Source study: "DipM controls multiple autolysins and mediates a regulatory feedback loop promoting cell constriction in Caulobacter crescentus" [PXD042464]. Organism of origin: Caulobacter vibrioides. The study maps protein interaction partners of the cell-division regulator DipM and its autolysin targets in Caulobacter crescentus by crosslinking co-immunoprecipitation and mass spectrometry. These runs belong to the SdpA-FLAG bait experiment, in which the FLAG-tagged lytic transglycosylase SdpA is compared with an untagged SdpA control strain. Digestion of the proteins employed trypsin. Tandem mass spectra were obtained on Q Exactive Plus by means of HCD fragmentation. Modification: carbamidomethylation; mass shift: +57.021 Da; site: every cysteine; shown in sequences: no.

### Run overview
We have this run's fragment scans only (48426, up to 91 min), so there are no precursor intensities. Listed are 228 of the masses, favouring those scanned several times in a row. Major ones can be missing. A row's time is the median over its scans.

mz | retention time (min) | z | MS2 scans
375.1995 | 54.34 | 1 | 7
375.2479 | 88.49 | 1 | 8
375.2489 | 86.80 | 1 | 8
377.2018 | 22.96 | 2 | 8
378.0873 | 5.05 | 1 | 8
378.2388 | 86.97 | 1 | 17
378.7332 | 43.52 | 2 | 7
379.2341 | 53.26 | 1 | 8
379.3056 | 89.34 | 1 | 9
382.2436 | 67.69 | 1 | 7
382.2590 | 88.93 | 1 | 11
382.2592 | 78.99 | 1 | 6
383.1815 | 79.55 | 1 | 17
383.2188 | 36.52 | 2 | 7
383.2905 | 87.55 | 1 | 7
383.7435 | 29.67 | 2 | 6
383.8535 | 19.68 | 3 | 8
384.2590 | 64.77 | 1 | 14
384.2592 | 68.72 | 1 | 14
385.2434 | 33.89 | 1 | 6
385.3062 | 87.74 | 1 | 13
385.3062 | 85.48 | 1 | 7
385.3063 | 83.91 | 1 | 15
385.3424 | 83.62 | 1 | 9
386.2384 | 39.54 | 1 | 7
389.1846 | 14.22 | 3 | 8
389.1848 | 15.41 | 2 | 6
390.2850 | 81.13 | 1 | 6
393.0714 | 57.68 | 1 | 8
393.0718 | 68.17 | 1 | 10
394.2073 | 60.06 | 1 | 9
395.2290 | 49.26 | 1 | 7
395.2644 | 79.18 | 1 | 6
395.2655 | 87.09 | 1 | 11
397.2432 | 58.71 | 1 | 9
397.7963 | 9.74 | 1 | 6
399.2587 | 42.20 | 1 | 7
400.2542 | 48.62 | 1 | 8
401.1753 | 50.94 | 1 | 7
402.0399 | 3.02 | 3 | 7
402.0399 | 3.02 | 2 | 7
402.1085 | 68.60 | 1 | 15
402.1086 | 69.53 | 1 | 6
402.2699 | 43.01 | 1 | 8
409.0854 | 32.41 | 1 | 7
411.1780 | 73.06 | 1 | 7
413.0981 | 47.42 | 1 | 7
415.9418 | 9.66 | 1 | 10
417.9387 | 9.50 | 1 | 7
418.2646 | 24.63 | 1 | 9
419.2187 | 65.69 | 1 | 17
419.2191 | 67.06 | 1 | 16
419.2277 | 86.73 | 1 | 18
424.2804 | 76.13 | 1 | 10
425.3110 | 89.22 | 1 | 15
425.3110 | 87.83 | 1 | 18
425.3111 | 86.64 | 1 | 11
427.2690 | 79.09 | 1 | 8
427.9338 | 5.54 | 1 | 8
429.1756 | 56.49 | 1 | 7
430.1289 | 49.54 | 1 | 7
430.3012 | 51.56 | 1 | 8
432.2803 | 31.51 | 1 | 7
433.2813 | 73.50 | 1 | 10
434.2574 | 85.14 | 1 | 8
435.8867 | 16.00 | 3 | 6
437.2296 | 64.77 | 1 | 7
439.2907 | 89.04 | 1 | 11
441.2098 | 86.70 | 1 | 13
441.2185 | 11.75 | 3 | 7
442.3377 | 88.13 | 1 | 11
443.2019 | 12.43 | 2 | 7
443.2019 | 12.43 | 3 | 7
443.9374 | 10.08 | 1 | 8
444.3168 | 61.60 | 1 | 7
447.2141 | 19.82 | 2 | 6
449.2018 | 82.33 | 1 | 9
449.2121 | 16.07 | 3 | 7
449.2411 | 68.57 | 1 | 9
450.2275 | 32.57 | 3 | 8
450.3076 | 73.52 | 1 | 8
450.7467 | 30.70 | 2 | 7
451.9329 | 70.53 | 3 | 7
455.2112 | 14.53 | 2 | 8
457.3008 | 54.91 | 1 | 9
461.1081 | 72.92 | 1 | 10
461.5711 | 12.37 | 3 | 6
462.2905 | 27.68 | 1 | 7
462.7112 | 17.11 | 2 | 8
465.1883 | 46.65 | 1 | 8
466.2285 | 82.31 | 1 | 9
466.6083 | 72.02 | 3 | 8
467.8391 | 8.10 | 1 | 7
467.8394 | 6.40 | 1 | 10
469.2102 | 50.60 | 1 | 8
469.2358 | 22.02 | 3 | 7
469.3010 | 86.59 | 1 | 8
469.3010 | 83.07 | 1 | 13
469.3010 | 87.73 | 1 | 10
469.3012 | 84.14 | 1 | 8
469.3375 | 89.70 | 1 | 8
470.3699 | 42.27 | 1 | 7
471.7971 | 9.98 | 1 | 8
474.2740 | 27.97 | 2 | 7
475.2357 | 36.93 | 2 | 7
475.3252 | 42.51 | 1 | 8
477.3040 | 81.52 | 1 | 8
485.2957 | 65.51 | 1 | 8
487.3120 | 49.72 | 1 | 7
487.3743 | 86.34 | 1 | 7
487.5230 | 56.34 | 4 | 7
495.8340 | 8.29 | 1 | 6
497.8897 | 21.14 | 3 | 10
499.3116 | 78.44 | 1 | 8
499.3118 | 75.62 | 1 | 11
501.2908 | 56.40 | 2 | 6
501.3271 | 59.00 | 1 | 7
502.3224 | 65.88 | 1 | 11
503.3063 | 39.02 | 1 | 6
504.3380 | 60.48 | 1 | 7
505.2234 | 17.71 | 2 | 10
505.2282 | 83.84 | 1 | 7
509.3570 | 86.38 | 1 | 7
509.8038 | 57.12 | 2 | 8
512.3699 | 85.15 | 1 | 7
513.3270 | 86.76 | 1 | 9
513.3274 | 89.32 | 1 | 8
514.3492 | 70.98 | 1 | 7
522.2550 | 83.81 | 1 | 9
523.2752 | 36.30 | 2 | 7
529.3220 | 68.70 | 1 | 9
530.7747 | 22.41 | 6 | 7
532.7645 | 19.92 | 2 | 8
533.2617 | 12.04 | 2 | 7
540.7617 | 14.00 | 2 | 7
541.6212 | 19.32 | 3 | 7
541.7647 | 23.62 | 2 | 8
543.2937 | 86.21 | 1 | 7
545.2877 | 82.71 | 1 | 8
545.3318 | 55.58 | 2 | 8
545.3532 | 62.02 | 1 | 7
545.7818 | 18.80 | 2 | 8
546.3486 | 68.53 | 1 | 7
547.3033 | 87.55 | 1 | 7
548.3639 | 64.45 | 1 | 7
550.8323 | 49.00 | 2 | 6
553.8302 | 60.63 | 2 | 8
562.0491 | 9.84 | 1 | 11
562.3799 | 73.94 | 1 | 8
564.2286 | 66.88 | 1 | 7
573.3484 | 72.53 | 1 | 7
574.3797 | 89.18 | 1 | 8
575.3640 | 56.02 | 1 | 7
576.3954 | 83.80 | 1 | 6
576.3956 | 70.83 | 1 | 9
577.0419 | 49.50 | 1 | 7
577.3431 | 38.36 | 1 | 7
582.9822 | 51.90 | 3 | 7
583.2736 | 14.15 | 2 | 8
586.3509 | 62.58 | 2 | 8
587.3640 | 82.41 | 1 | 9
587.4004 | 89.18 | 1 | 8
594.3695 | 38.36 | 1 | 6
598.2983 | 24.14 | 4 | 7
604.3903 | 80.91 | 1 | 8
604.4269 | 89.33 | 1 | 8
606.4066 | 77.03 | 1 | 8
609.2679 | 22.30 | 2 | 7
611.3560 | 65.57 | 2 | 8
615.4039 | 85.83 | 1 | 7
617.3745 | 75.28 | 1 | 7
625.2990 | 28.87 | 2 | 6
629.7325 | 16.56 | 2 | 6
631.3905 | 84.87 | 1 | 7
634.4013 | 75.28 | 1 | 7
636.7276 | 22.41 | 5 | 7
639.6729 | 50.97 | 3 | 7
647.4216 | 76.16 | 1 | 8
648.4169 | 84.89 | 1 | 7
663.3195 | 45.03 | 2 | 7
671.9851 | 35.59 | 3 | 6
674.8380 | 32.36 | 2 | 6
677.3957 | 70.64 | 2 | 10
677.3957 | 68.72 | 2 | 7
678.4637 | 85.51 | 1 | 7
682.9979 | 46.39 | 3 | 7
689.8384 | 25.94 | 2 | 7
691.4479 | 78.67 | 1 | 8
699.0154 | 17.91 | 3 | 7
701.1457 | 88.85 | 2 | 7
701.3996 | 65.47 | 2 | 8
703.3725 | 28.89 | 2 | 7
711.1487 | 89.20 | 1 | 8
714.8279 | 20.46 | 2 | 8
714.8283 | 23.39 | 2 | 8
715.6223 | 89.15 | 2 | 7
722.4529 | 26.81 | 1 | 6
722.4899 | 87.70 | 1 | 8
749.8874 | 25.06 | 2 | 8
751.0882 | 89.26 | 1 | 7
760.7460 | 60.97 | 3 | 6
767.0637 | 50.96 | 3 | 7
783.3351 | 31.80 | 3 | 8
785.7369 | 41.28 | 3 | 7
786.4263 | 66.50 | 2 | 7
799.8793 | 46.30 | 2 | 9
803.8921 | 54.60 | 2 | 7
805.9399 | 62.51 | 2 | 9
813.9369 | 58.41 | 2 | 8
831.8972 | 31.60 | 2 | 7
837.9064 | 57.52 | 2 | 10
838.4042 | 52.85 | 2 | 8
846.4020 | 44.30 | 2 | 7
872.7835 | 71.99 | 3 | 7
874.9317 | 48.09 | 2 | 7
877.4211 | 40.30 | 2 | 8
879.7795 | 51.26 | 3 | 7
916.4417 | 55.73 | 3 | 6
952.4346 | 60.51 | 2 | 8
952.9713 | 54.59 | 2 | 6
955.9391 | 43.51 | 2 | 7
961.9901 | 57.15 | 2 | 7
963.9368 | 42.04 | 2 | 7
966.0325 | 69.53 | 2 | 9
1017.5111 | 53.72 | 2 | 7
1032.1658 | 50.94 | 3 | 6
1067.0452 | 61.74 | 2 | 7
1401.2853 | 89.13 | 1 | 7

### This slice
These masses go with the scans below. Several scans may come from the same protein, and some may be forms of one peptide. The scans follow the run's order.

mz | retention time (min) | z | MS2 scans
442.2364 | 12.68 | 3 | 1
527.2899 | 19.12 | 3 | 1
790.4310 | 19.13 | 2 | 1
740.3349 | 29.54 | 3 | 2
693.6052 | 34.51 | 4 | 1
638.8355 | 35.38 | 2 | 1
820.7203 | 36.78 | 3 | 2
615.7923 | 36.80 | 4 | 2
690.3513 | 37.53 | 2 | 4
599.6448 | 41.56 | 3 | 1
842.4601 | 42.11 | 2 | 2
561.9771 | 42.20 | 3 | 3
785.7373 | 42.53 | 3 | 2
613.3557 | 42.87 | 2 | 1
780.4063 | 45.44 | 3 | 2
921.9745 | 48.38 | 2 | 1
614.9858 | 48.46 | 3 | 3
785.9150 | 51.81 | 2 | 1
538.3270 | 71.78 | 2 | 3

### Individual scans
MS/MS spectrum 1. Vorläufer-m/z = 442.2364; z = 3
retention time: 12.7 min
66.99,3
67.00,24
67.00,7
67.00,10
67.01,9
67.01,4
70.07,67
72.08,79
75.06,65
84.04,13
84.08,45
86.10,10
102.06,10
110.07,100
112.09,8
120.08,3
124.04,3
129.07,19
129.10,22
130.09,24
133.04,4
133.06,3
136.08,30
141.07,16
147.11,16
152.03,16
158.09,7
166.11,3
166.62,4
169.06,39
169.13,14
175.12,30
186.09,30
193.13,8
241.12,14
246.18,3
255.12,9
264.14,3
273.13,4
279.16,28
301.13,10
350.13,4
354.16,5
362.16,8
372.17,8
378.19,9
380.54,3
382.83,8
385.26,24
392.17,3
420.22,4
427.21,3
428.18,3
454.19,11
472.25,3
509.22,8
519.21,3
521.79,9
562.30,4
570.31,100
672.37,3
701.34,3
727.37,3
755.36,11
First choice: GQPVRDTGEPIR, 0.99
Marked peaks:
66.99,3 "unknown"
67.00,24 "unknown"
67.00,7 "unknown"
67.00,10 "unknown"
67.01,9 "unknown"
67.01,4 "unknown"
70.07,67 "immonium P"
72.08,79 "immonium V"
75.06,65 "unknown"
84.04,13 "immonium E-H2O"
84.08,45 "unknown"
86.10,10 "immonium L/I"
102.06,10 "immonium E"
110.07,100 "unknown"
112.09,8 "immonium R-NH3"
120.08,3 "unknown"
124.04,3 "unknown"
129.07,19 "unknown"
129.10,22 "unknown"
130.09,24 "unknown"
133.04,4 "unknown"
133.06,3 "unknown"
136.08,30 "unknown"
141.07,16 "unknown"
147.11,16 "unknown"
152.03,16 "unknown"
158.09,7 "a2"
166.11,3 "unknown"
166.62,4 "unknown"
169.06,39 "b2-NH3"
169.13,14 "unknown"
175.12,30 "y1"
186.09,30 "b2"
193.13,8 "y3++"
241.12,14 "unknown"
246.18,3 "unknown"
255.12,9 "unknown"
264.14,3 "unknown"
273.13,4 "unknown"
279.16,28 "unknown"
301.13,10 "unknown"
350.13,4 "unknown"
354.16,5 "unknown"
362.16,8 "unknown"
372.17,8 "unknown"
378.19,9 "unknown"
380.54,3 "y10+++"
382.83,8 "unknown"
385.26,24 "y3"
392.17,3 "unknown"
420.22,4 "unknown"
427.21,3 "unknown"
428.18,3 "unknown"
454.19,11 "unknown"
472.25,3 "y8++"
509.22,8 "unknown"
519.21,3 "unknown"
521.79,9 "y9++"
562.30,4 "unknown"
570.31,100 "y10++"
672.37,3 "y6"
701.34,3 "unknown"
727.37,3 "unknown"
755.36,11 "unknown"

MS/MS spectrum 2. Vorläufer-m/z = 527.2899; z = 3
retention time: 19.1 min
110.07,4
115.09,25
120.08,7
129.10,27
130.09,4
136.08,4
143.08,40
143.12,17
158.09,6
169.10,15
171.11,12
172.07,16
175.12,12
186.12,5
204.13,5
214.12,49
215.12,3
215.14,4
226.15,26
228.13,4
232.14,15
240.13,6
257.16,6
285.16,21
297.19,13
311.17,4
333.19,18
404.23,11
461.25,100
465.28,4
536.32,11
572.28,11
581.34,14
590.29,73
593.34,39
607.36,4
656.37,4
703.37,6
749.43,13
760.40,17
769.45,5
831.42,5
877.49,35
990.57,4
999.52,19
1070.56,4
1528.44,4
First choice: AAAAPKAPAAGLEGATGR, 0.99
Marked peaks:
110.07,4 "unknown"
115.09,25 "a2"
120.08,7 "unknown"
129.10,27 "unknown"
130.09,4 "unknown"
136.08,4 "unknown"
143.08,40 "b2"
143.12,17 "int. GL-CO"
158.09,6 "y1-NH3"
169.10,15 "int. AP"
171.11,12 "int. GL"
172.07,16 "unknown"
175.12,12 "y1"
186.12,5 "a3"
204.13,5 "unknown"
214.12,49 "b3"
215.12,3 "unknown"
215.14,4 "unknown"
226.15,26 "int. PK"
228.13,4 "unknown"
232.14,15 "y2"
240.13,6 "int. AAP"
257.16,6 "a4"
285.16,21 "b4"
297.19,13 "int. APK"
311.17,4 "int. AAAP"
333.19,18 "y3"
404.23,11 "y4"
461.25,100 "y5"
465.28,4 "int. PKAPA"
536.32,11 "int. PKAPAA"
572.28,11 "y6-H2O"
581.34,14 "b7"
590.29,73 "y6"
593.34,39 "unknown"
607.36,4 "unknown"
656.37,4 "unknown"
703.37,6 "y7"
749.43,13 "b9"
760.40,17 "y8"
769.45,5 "unknown"
831.42,5 "y9"
877.49,35 "b11"
990.57,4 "b12"
999.52,19 "y11"
1070.56,4 "y12"
1528.44,4 "unknown"

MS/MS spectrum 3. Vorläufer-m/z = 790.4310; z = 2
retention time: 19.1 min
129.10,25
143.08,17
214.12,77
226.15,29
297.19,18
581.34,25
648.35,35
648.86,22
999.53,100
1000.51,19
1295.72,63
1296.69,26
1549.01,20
Same neutral mass as scan 2, in a different charge state and at about the same time. The peaks in common include that scan's b2, b3, b7 and y11.
First choice: AAAAPKAPAAGLEGATGR, 0.60 or something unlisted, 0.40
Marked peaks:
129.10,25 "unknown"
143.08,17 "b2"
214.12,77 "b3"
226.15,29 "int. PK"
297.19,18 "int. APK"
581.34,25 "b7"
648.35,35 "y14++"
648.86,22 "unknown"
999.53,100 "y11"
1000.51,19 "unknown"
1295.72,63 "y14"
1296.69,26 "unknown"
1549.01,20 "unknown"

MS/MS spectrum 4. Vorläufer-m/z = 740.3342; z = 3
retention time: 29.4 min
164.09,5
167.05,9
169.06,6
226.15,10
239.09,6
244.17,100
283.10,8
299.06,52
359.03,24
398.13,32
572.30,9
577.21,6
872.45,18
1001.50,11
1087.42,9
First choice: EGNDLYHEM[Oxidation]IESNVNVDPK, 0.60 or something unlisted, 0.40
Marked peaks:
164.09,5 "unknown"
167.05,9 "unknown"
169.06,6 "b2-H2O"
226.15,10 "y2-H2O"
239.09,6 "unknown"
244.17,100 "y2"
283.10,8 "b3-H2O"
299.06,52 "unknown"
359.03,24 "unknown"
398.13,32 "b4-H2O"
572.30,9 "y5"
577.21,6 "int. YHEM[Oxidation]"
872.45,18 "y8"
1001.50,11 "y9"
1087.42,9 "b9-H2O"

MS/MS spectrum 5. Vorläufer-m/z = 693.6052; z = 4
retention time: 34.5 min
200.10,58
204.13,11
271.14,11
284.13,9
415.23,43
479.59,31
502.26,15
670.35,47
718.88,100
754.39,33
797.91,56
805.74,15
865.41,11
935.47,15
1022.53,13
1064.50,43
First choice: AQASPHTIEELSAPPVDRDAALSPNGK, 0.90
Marked peaks:
200.10,58 "b2"
204.13,11 "y2"
271.14,11 "b3"
284.13,9 "unknown"
415.23,43 "y4"
479.59,31 "y14+++"
502.26,15 "y5"
670.35,47 "y13++"
718.88,100 "y14++"
754.39,33 "y15++"
797.91,56 "y16++"
805.74,15 "unknown"
865.41,11 "unknown"
935.47,15 "b9"
1022.53,13 "unknown"
1064.50,43 "b10"

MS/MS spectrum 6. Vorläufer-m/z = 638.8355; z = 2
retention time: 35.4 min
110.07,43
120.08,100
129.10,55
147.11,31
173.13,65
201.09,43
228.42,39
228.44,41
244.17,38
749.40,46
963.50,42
First choice: EALDVSESVLSK, 0.90
Marked peaks:
110.07,43 "unknown"
120.08,100 "unknown"
129.10,55 "y1-H2O"
147.11,31 "y1"
173.13,65 "unknown"
201.09,43 "b2"
228.42,39 "unknown"
228.44,41 "unknown"
244.17,38 "unknown"
749.40,46 "y7"
963.50,42 "y9"

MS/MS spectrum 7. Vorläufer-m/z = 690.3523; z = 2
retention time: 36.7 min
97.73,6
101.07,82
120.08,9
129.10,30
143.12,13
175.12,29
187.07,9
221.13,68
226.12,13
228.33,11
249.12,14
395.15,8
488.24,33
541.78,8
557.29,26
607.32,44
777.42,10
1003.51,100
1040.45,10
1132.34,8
First choice: TFQPEGLPAYTR, 0.90
Marked peaks:
97.73,6 "unknown"
101.07,82 "immonium Q"
120.08,9 "immonium F"
129.10,30 "unknown"
143.12,13 "unknown"
175.12,29 "y1"
187.07,9 "int. EG"
221.13,68 "a2"
226.12,13 "int. QP"
228.33,11 "unknown"
249.12,14 "b2"
395.15,8 "unknown"
488.24,33 "unknown"
541.78,8 "unknown"
557.29,26 "y10-H2O++"
607.32,44 "y5"
777.42,10 "y7"
1003.51,100 "y9"
1040.45,10 "unknown"
1132.34,8 "unknown"

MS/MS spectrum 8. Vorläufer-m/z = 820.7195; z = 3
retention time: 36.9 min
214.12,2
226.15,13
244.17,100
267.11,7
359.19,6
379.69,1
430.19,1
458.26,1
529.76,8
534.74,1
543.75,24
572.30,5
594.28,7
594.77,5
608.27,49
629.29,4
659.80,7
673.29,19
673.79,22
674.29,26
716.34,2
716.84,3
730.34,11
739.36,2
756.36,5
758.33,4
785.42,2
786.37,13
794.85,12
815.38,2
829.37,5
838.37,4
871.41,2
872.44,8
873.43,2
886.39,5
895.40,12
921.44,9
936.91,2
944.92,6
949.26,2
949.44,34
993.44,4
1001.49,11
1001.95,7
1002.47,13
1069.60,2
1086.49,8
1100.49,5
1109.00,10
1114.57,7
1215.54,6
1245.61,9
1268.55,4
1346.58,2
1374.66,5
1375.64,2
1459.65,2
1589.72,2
First choice: TREGNDLYHEMIESNVNVDPK, 0.99
Marked peaks:
214.12,2 "int. NV"
226.15,13 "y2-H2O"
244.17,100 "y2"
267.11,7 "int. HE"
359.19,6 "y3"
379.69,1 "unknown"
430.19,1 "unknown"
458.26,1 "y4"
529.76,8 "unknown"
534.74,1 "unknown"
543.75,24 "b9++"
572.30,5 "y5"
594.28,7 "unknown"
594.77,5 "unknown"
608.27,49 "b10++"
629.29,4 "unknown"
659.80,7 "unknown"
673.29,19 "b6"
673.79,22 "b11++"
674.29,26 "b11++ isotope"
716.34,2 "unknown"
716.84,3 "unknown"
730.34,11 "b12++"
739.36,2 "unknown"
756.36,5 "y13++"
758.33,4 "unknown"
785.42,2 "y7"
786.37,13 "b7"
794.85,12 "b13++"
815.38,2 "unknown"
829.37,5 "b14-H2O++"
838.37,4 "b14++"
871.41,2 "unknown"
872.44,8 "y8"
873.43,2 "unknown"
886.39,5 "b15-H2O++"
895.40,12 "b15++"
921.44,9 "a8"
936.91,2 "unknown"
944.92,6 "b16++"
949.26,2 "unknown"
949.44,34 "b8"
993.44,4 "b17-NH3++"
1001.49,11 "y9"
1001.95,7 "b17++"
1002.47,13 "unknown"
1069.60,2 "unknown"
1086.49,8 "b9"
1100.49,5 "b19-NH3++"
1109.00,10 "b19++"
1114.57,7 "y10"
1215.54,6 "b10"
1245.61,9 "y11"
1268.55,4 "unknown"
1346.58,2 "b11"
1374.66,5 "y12"
1375.64,2 "unknown"
1459.65,2 "b12"
1589.72,2 "unknown"

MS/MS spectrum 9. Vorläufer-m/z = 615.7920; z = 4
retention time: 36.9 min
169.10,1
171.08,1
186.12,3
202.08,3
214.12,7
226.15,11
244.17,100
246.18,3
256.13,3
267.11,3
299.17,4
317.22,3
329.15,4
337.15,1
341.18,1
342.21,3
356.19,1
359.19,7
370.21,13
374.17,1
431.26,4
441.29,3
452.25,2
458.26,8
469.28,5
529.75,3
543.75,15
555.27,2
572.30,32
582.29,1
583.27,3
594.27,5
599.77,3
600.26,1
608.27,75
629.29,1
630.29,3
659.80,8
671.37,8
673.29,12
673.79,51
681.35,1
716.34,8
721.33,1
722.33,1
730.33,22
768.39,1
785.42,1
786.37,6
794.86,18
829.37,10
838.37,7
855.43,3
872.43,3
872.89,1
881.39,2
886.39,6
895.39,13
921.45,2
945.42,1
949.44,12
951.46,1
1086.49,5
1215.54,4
Same neutral mass as scan 8, at another charge and at about the same time. Shared peaks include that scan's b13++, b14++, b15++, y2, y3, y4, y5 and y7.
First choice: TREGNDLYHEMIESNVNVDPK, 0.99
Marked peaks:
169.10,1 "unknown"
171.08,1 "unknown"
186.12,3 "int. NV-CO"
202.08,3 "int. SN"
214.12,7 "int. NV"
226.15,11 "y2-H2O"
244.17,100 "y2"
246.18,3 "unknown"
256.13,3 "unknown"
267.11,3 "int. HE"
299.17,4 "unknown"
317.22,3 "unknown"
329.15,4 "int. NVD"
337.15,1 "b6++"
341.18,1 "y3-H2O"
342.21,3 "unknown"
356.19,1 "unknown"
359.19,7 "y3"
370.21,13 "unknown"
374.17,1 "int. EMI"
431.26,4 "unknown"
441.29,3 "unknown"
452.25,2 "unknown"
458.26,8 "y4"
469.28,5 "unknown"
529.75,3 "unknown"
543.75,15 "b9++"
555.27,2 "y5-NH3"
572.30,32 "y5"
582.29,1 "unknown"
583.27,3 "unknown"
594.27,5 "unknown"
599.77,3 "unknown"
600.26,1 "unknown"
608.27,75 "b10++"
629.29,1 "unknown"
630.29,3 "b16+++"
659.80,8 "unknown"
671.37,8 "y6"
673.29,12 "b6"
673.79,51 "b11++"
681.35,1 "unknown"
716.34,8 "unknown"
721.33,1 "b12-H2O++"
722.33,1 "unknown"
730.33,22 "b12++"
768.39,1 "y7-NH3"
785.42,1 "y7"
786.37,6 "b7"
794.86,18 "b13++"
829.37,10 "b14-H2O++"
838.37,7 "b14++"
855.43,3 "y8-NH3"
872.43,3 "unknown"
872.89,1 "unknown"
881.39,2 "unknown"
886.39,6 "b15-H2O++"
895.39,13 "b15++"
921.45,2 "unknown"
945.42,1 "unknown"
949.44,12 "b8"
951.46,1 "unknown"
1086.49,5 "b9"
1215.54,4 "b10"

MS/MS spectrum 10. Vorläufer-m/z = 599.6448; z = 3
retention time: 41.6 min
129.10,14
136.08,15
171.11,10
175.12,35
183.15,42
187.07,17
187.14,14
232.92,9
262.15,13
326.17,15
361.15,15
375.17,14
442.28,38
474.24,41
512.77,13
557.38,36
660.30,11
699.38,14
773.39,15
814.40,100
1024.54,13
First choice: IM[Oxidation]NVIGEPIDEQGPIR, 0.90
Marked peaks:
129.10,14 "unknown"
136.08,15 "unknown"
171.11,10 "int. IG"
175.12,35 "y1"
183.15,42 "unknown"
187.07,17 "int. GE"
187.14,14 "unknown"
232.92,9 "unknown"
262.15,13 "unknown"
326.17,15 "int. PID"
361.15,15 "int. M[Oxidation]NV"
375.17,14 "b3"
442.28,38 "y4"
474.24,41 "b4"
512.77,13 "y9++"
557.38,36 "unknown"
660.30,11 "unknown"
699.38,14 "y6"
773.39,15 "b7"
814.40,100 "y7"
1024.54,13 "y9"

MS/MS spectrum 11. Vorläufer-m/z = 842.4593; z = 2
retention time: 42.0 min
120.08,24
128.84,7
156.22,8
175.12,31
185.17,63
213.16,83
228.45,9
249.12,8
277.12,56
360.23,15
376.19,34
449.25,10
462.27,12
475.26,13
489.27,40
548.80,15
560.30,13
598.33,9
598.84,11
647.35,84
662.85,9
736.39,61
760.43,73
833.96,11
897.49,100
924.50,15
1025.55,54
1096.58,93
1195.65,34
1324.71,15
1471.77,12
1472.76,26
First choice: LVFEVAQHLGQSTVR, 0.99
Marked peaks:
120.08,24 "immonium F"
128.84,7 "unknown"
156.22,8 "unknown"
175.12,31 "y1"
185.17,63 "a2"
213.16,83 "b2"
228.45,9 "unknown"
249.12,8 "int. FE-CO"
277.12,56 "int. FE"
360.23,15 "b3"
376.19,34 "int. VFE"
449.25,10 "y8++"
462.27,12 "y4"
475.26,13 "int. VFEV"
489.27,40 "b4"
548.80,15 "y10++"
560.30,13 "unknown"
598.33,9 "y11++"
598.84,11 "y11++ isotope"
647.35,84 "y6"
662.85,9 "y12++"
736.39,61 "y13++"
760.43,73 "y7"
833.96,11 "unknown"
897.49,100 "y8"
924.50,15 "b8"
1025.55,54 "y9"
1096.58,93 "y10"
1195.65,34 "y11"
1324.71,15 "y12"
1471.77,12 "y13"
1472.76,26 "unknown"

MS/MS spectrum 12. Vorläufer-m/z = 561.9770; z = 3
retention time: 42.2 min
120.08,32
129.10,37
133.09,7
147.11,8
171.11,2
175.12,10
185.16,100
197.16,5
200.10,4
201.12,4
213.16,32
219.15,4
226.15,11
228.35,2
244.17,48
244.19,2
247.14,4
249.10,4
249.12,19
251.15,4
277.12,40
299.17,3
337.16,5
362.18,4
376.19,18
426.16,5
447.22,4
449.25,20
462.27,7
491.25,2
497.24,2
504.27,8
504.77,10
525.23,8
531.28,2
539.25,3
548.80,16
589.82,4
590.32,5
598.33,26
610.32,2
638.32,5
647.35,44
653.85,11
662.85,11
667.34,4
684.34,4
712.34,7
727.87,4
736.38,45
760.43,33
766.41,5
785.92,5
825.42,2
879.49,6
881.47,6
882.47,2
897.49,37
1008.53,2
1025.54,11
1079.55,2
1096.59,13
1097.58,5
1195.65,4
The same neutral mass as scan 11, in a different charge state and at about the same time. Recurring here: that scan's y8++, y9, y10, y10++, y11, y11++, y12++ and y13++.
First choice: LVFEVAQHLGQSTVR, 0.99
Marked peaks:
120.08,32 "immonium F"
129.10,37 "unknown"
133.09,7 "unknown"
147.11,8 "unknown"
171.11,2 "int. VA"
175.12,10 "y1"
185.16,100 "a2"
197.16,5 "unknown"
200.10,4 "int. AQ"
201.12,4 "int. TV"
213.16,32 "b2"
219.15,4 "int. VF-CO"
226.15,11 "unknown"
228.35,2 "unknown"
244.17,48 "unknown"
244.19,2 "unknown"
247.14,4 "int. VF"
249.10,4 "unknown"
249.12,19 "int. FE-CO"
251.15,4 "int. HL"
277.12,40 "int. FE"
299.17,3 "int. VAQ"
337.16,5 "int. AQH"
362.18,4 "unknown"
376.19,18 "int. VFE"
426.16,5 "unknown"
447.22,4 "int. FEVA"
449.25,20 "y8++"
462.27,7 "y4"
491.25,2 "unknown"
497.24,2 "unknown"
504.27,8 "y9-H2O++"
504.77,10 "y9-NH3++"
525.23,8 "unknown"
531.28,2 "unknown"
539.25,3 "unknown"
548.80,16 "y10++"
589.82,4 "y11-NH3++"
590.32,5 "y5"
598.33,26 "y11++"
610.32,2 "unknown"
638.32,5 "unknown"
647.35,44 "y6"
653.85,11 "y12-H2O++"
662.85,11 "y12++"
667.34,4 "unknown"
684.34,4 "unknown"
712.34,7 "unknown"
727.87,4 "y13-NH3++"
736.38,45 "y13++"
760.43,33 "y7"
766.41,5 "unknown"
785.92,5 "y14++"
825.42,2 "unknown"
879.49,6 "unknown"
881.47,6 "unknown"
882.47,2 "unknown"
897.49,37 "y8"
1008.53,2 "y9-NH3"
1025.54,11 "y9"
1079.55,2 "y10-NH3"
1096.59,13 "y10"
1097.58,5 "unknown"
1195.65,4 "y11"

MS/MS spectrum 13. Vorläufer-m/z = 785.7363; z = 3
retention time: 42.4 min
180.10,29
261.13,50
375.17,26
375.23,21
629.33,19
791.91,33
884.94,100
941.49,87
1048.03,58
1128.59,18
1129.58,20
First choice: IM[Oxidation]NVIGEPIDEQGPIRSDISR, 0.90
Marked peaks:
180.10,29 "unknown"
261.13,50 "b2"
375.17,26 "b3"
375.23,21 "y3"
629.33,19 "y11++"
791.91,33 "y14++"
884.94,100 "y16++"
941.49,87 "y17++"
1048.03,58 "y19++"
1128.59,18 "y10"
1129.58,20 "unknown"

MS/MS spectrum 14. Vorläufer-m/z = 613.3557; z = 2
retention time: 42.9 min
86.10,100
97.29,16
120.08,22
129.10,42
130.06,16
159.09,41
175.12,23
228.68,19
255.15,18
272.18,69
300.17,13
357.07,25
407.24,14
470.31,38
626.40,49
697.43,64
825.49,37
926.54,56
First choice: WLTQAGVPVVR, 0.99
Marked peaks:
86.10,100 "immonium L/I"
97.29,16 "unknown"
120.08,22 "unknown"
129.10,42 "unknown"
130.06,16 "unknown"
159.09,41 "immonium W"
175.12,23 "y1"
228.68,19 "unknown"
255.15,18 "unknown"
272.18,69 "a2"
300.17,13 "b2"
357.07,25 "unknown"
407.24,14 "unknown"
470.31,38 "y4"
626.40,49 "y6"
697.43,64 "y7"
825.49,37 "y8"
926.54,56 "y9"

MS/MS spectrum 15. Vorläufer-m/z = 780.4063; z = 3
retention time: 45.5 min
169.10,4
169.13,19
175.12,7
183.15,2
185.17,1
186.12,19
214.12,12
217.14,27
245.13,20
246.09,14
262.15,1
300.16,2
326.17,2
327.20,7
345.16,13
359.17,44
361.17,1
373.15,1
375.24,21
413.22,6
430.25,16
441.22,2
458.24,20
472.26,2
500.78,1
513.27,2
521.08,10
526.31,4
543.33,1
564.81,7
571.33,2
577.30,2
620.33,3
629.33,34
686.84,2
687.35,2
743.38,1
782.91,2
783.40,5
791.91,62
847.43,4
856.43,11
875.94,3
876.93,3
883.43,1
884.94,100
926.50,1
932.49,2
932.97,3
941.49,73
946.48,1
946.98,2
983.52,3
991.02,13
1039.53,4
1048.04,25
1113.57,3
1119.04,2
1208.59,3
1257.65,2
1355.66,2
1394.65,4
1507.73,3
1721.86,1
Compared with scan 13, this peptide measures about 15.99 Da lighter. Recurring here: scan 13's y3, y11++, y14++, y16++, y17++ and y19++. Shifted by that mass: scan 13's b2 to 245.13, b3 to 359.17.
First choice: IMNVIGEPIDEQGPIRSDISR, 0.99
Marked peaks:
169.10,4 "unknown"
169.13,19 "unknown"
175.12,7 "y1"
183.15,2 "unknown"
185.17,1 "unknown"
186.12,19 "int. NV-CO"
214.12,12 "int. NV"
217.14,27 "a2"
245.13,20 "b2"
246.09,14 "int. MN"
262.15,1 "y2"
300.16,2 "int. IGE"
326.17,2 "int. PID"
327.20,7 "int. NVI"
345.16,13 "int. MNV"
359.17,44 "b3"
361.17,1 "unknown"
373.15,1 "unknown"
375.24,21 "y3"
413.22,6 "unknown"
430.25,16 "a4"
441.22,2 "b4-NH3"
458.24,20 "b4"
472.26,2 "unknown"
500.78,1 "y9++"
513.27,2 "unknown"
521.08,10 "unknown"
526.31,4 "unknown"
543.33,1 "a5"
564.81,7 "y10++"
571.33,2 "b5"
577.30,2 "y5"
620.33,3 "y11-H2O++"
629.33,34 "y11++"
686.84,2 "y12++"
687.35,2 "y12++ isotope"
743.38,1 "y13++"
782.91,2 "y14-H2O++"
783.40,5 "y14-NH3++"
791.91,62 "y14++"
847.43,4 "y15-H2O++"
856.43,11 "y15++"
875.94,3 "y16-H2O++"
876.93,3 "unknown"
883.43,1 "unknown"
884.94,100 "y16++"
926.50,1 "y8-NH3"
932.49,2 "y17-H2O++"
932.97,3 "y17-NH3++"
941.49,73 "y17++"
946.48,1 "unknown"
946.98,2 "unknown"
983.52,3 "y9-NH3"
991.02,13 "y18++"
1039.53,4 "b19++"
1048.04,25 "y19++"
1113.57,3 "y20++"
1119.04,2 "unknown"
1208.59,3 "unknown"
1257.65,2 "y11"
1355.66,2 "y12-NH3"
1394.65,4 "unknown"
1507.73,3 "unknown"
1721.86,1 "unknown"

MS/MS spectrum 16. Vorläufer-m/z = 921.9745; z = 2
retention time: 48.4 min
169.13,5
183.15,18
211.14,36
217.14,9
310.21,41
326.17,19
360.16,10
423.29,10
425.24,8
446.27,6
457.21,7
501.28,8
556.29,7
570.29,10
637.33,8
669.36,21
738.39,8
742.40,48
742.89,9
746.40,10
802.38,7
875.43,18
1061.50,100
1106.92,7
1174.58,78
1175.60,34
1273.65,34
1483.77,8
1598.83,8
First choice: IMDPLVIGEEHYTVAR, 0.99
Marked peaks:
169.13,5 "unknown"
183.15,18 "int. PL-CO"
211.14,36 "int. PL"
217.14,9 "a2"
310.21,41 "int. PLV"
326.17,19 "int. DPL"
360.16,10 "b3"
423.29,10 "int. PLVI"
425.24,8 "int. DPLV"
446.27,6 "y4"
457.21,7 "b4"
501.28,8 "unknown"
556.29,7 "unknown"
570.29,10 "b5"
637.33,8 "y11++"
669.36,21 "b6"
738.39,8 "unknown"
742.40,48 "y13++"
742.89,9 "unknown"
746.40,10 "y6"
802.38,7 "unknown"
875.43,18 "y7"
1061.50,100 "y9"
1106.92,7 "unknown"
1174.58,78 "y10"
1175.60,34 "unknown"
1273.65,34 "y11"
1483.77,8 "y13"
1598.83,8 "y14"

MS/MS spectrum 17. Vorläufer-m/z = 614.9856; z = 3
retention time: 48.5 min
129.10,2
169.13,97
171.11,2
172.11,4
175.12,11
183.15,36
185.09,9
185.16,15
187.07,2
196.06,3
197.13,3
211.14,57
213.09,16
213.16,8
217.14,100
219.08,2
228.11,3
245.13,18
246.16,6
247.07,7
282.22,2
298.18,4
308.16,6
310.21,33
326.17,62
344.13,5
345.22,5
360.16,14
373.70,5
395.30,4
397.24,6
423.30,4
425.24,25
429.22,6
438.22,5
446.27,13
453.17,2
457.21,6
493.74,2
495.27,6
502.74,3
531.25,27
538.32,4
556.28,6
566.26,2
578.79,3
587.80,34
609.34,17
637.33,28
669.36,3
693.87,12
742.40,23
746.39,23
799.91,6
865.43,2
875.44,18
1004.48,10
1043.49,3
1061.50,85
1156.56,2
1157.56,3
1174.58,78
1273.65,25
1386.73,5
The same neutral mass as scan 16, at another charge and at about the same time. Shared peaks include scan 16's y4, y6, y7, y9, y10, y11, y11++ and y13++.
First choice: IMDPLVIGEEHYTVAR, 0.99
Marked peaks:
129.10,2 "unknown"
169.13,97 "unknown"
171.11,2 "int. IG"
172.11,4 "unknown"
175.12,11 "y1"
183.15,36 "int. PL-CO"
185.09,9 "int. DP-CO"
185.16,15 "int. LV-CO"
187.07,2 "int. GE"
196.06,3 "unknown"
197.13,3 "unknown"
211.14,57 "int. PL"
213.09,16 "int. DP"
213.16,8 "int. LV"
217.14,100 "a2"
219.08,2 "int. MD-CO"
228.11,3 "unknown"
245.13,18 "b2"
246.16,6 "y2"
247.07,7 "int. MD"
282.22,2 "unknown"
298.18,4 "unknown"
308.16,6 "unknown"
310.21,33 "int. PLV"
326.17,62 "int. DPL"
344.13,5 "int. MDP"
345.22,5 "y3"
360.16,14 "b3"
373.70,5 "y6++"
395.30,4 "unknown"
397.24,6 "unknown"
423.30,4 "int. PLVI"
425.24,25 "int. DPLV"
429.22,6 "y7-H2O++"
438.22,5 "y7++"
446.27,13 "y4"
453.17,2 "int. GEEH"
457.21,6 "b4"
493.74,2 "y8-H2O++"
495.27,6 "y13+++"
502.74,3 "y8++"
531.25,27 "y9++"
538.32,4 "unknown"
556.28,6 "unknown"
566.26,2 "unknown"
578.79,3 "y10-H2O++"
587.80,34 "y10++"
609.34,17 "y5"
637.33,28 "y11++"
669.36,3 "b6"
693.87,12 "y12++"
742.40,23 "y13++"
746.39,23 "y6"
799.91,6 "y14++"
865.43,2 "y15++"
875.44,18 "y7"
1004.48,10 "y8"
1043.49,3 "y9-H2O"
1061.50,85 "y9"
1156.56,2 "y10-H2O"
1157.56,3 "y10-NH3"
1174.58,78 "y10"
1273.65,25 "y11"
1386.73,5 "y12"

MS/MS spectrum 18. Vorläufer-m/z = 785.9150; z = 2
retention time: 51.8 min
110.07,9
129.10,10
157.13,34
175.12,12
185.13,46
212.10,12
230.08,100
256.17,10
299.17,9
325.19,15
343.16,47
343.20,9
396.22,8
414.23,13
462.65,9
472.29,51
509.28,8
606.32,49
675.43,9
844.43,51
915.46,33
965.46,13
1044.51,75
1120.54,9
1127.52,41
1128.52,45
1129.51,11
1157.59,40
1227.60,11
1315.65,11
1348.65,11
First choice: AIASAIEAGWEPLSR, 0.99
Marked peaks:
110.07,9 "unknown"
129.10,10 "unknown"
157.13,34 "a2"
175.12,12 "y1"
185.13,46 "b2"
212.10,12 "unknown"
230.08,100 "unknown"
256.17,10 "b3"
299.17,9 "unknown"
325.19,15 "b4-H2O"
343.16,47 "unknown"
343.20,9 "b4"
396.22,8 "b5-H2O"
414.23,13 "b5"
462.65,9 "unknown"
472.29,51 "y4"
509.28,8 "unknown"
606.32,49 "unknown"
675.43,9 "unknown"
844.43,51 "y7"
915.46,33 "unknown"
965.46,13 "unknown"
1044.51,75 "y9"
1120.54,9 "unknown"
1127.52,41 "unknown"
1128.52,45 "unknown"
1129.51,11 "unknown"
1157.59,40 "y10"
1227.60,11 "unknown"
1315.65,11 "y12"
1348.65,11 "unknown"

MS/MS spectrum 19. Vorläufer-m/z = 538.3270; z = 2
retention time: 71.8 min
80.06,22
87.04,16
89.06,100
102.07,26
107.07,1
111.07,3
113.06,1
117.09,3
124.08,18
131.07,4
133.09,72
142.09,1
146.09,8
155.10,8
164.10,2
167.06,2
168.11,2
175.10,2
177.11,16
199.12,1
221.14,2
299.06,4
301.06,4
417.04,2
First choice: none found

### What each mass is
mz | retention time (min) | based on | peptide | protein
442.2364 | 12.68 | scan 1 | GQPVRDTGEPIR | atpD
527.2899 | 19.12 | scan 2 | AAAAPKAPAAGLEGATGR | atpD
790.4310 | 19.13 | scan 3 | AAAAPKAPAAGLEGATGR (uncertain) | atpD, if the peptide is right
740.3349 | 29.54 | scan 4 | EGNDLYHEM[Oxidation]IESNVNVDPK (uncertain) | atpD, if the peptide is right
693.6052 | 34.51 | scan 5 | AQASPHTIEELSAPPVDRDAALSPNGK | Acylamino-acid-releasing enzyme (A0A0H3CEH6)
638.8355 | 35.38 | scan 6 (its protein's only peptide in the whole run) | EALDVSESVLSK | MarR-family transcriptional regulator (A0A0H3CBR3) (rests on one peptide)
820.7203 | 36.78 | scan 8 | TREGNDLYHEMIESNVNVDPK | atpD
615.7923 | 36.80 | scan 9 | TREGNDLYHEMIESNVNVDPK | atpD
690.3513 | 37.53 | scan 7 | TFQPEGLPAYTR | DUF2491 domain-containing protein (A0A0H3C9T3)
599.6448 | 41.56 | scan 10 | IM[Oxidation]NVIGEPIDEQGPIR | atpD
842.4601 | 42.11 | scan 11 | LVFEVAQHLGQSTVR | atpD
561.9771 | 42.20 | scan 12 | LVFEVAQHLGQSTVR | atpD
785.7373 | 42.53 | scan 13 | IM[Oxidation]NVIGEPIDEQGPIRSDISR | atpD
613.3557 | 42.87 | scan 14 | WLTQAGVPVVR | Acylamino-acid-releasing enzyme (A0A0H3CEH6)
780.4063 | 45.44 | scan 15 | IMNVIGEPIDEQGPIRSDISR | atpD
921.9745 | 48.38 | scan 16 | IMDPLVIGEEHYTVAR | atpD
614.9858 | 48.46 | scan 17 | IMDPLVIGEEHYTVAR | atpD
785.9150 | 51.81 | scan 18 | AIASAIEAGWEPLSR | Uncharacterized protein (Q9A9T3)
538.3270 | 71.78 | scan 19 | unlabelled | -

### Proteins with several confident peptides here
- Scans 1, 2, 8, 9, 10, 11, 12, 13, 15, 16 and 17: 7 peptides of ATP synthase subunit beta (atpD, Q9A2V9). These scans cover residues 49-66, 101-115, 128-139, 150-170, 246-266 and 419-434 of its 539 residues. Scans 3 and 4 may belong here too.
- Scans 5 and 14: 2 peptides of Acylamino-acid-releasing enzyme (CCNA_03839, A0A0H3CEH6). These scans cover residues 25-51 and 214-224 of its 667 residues.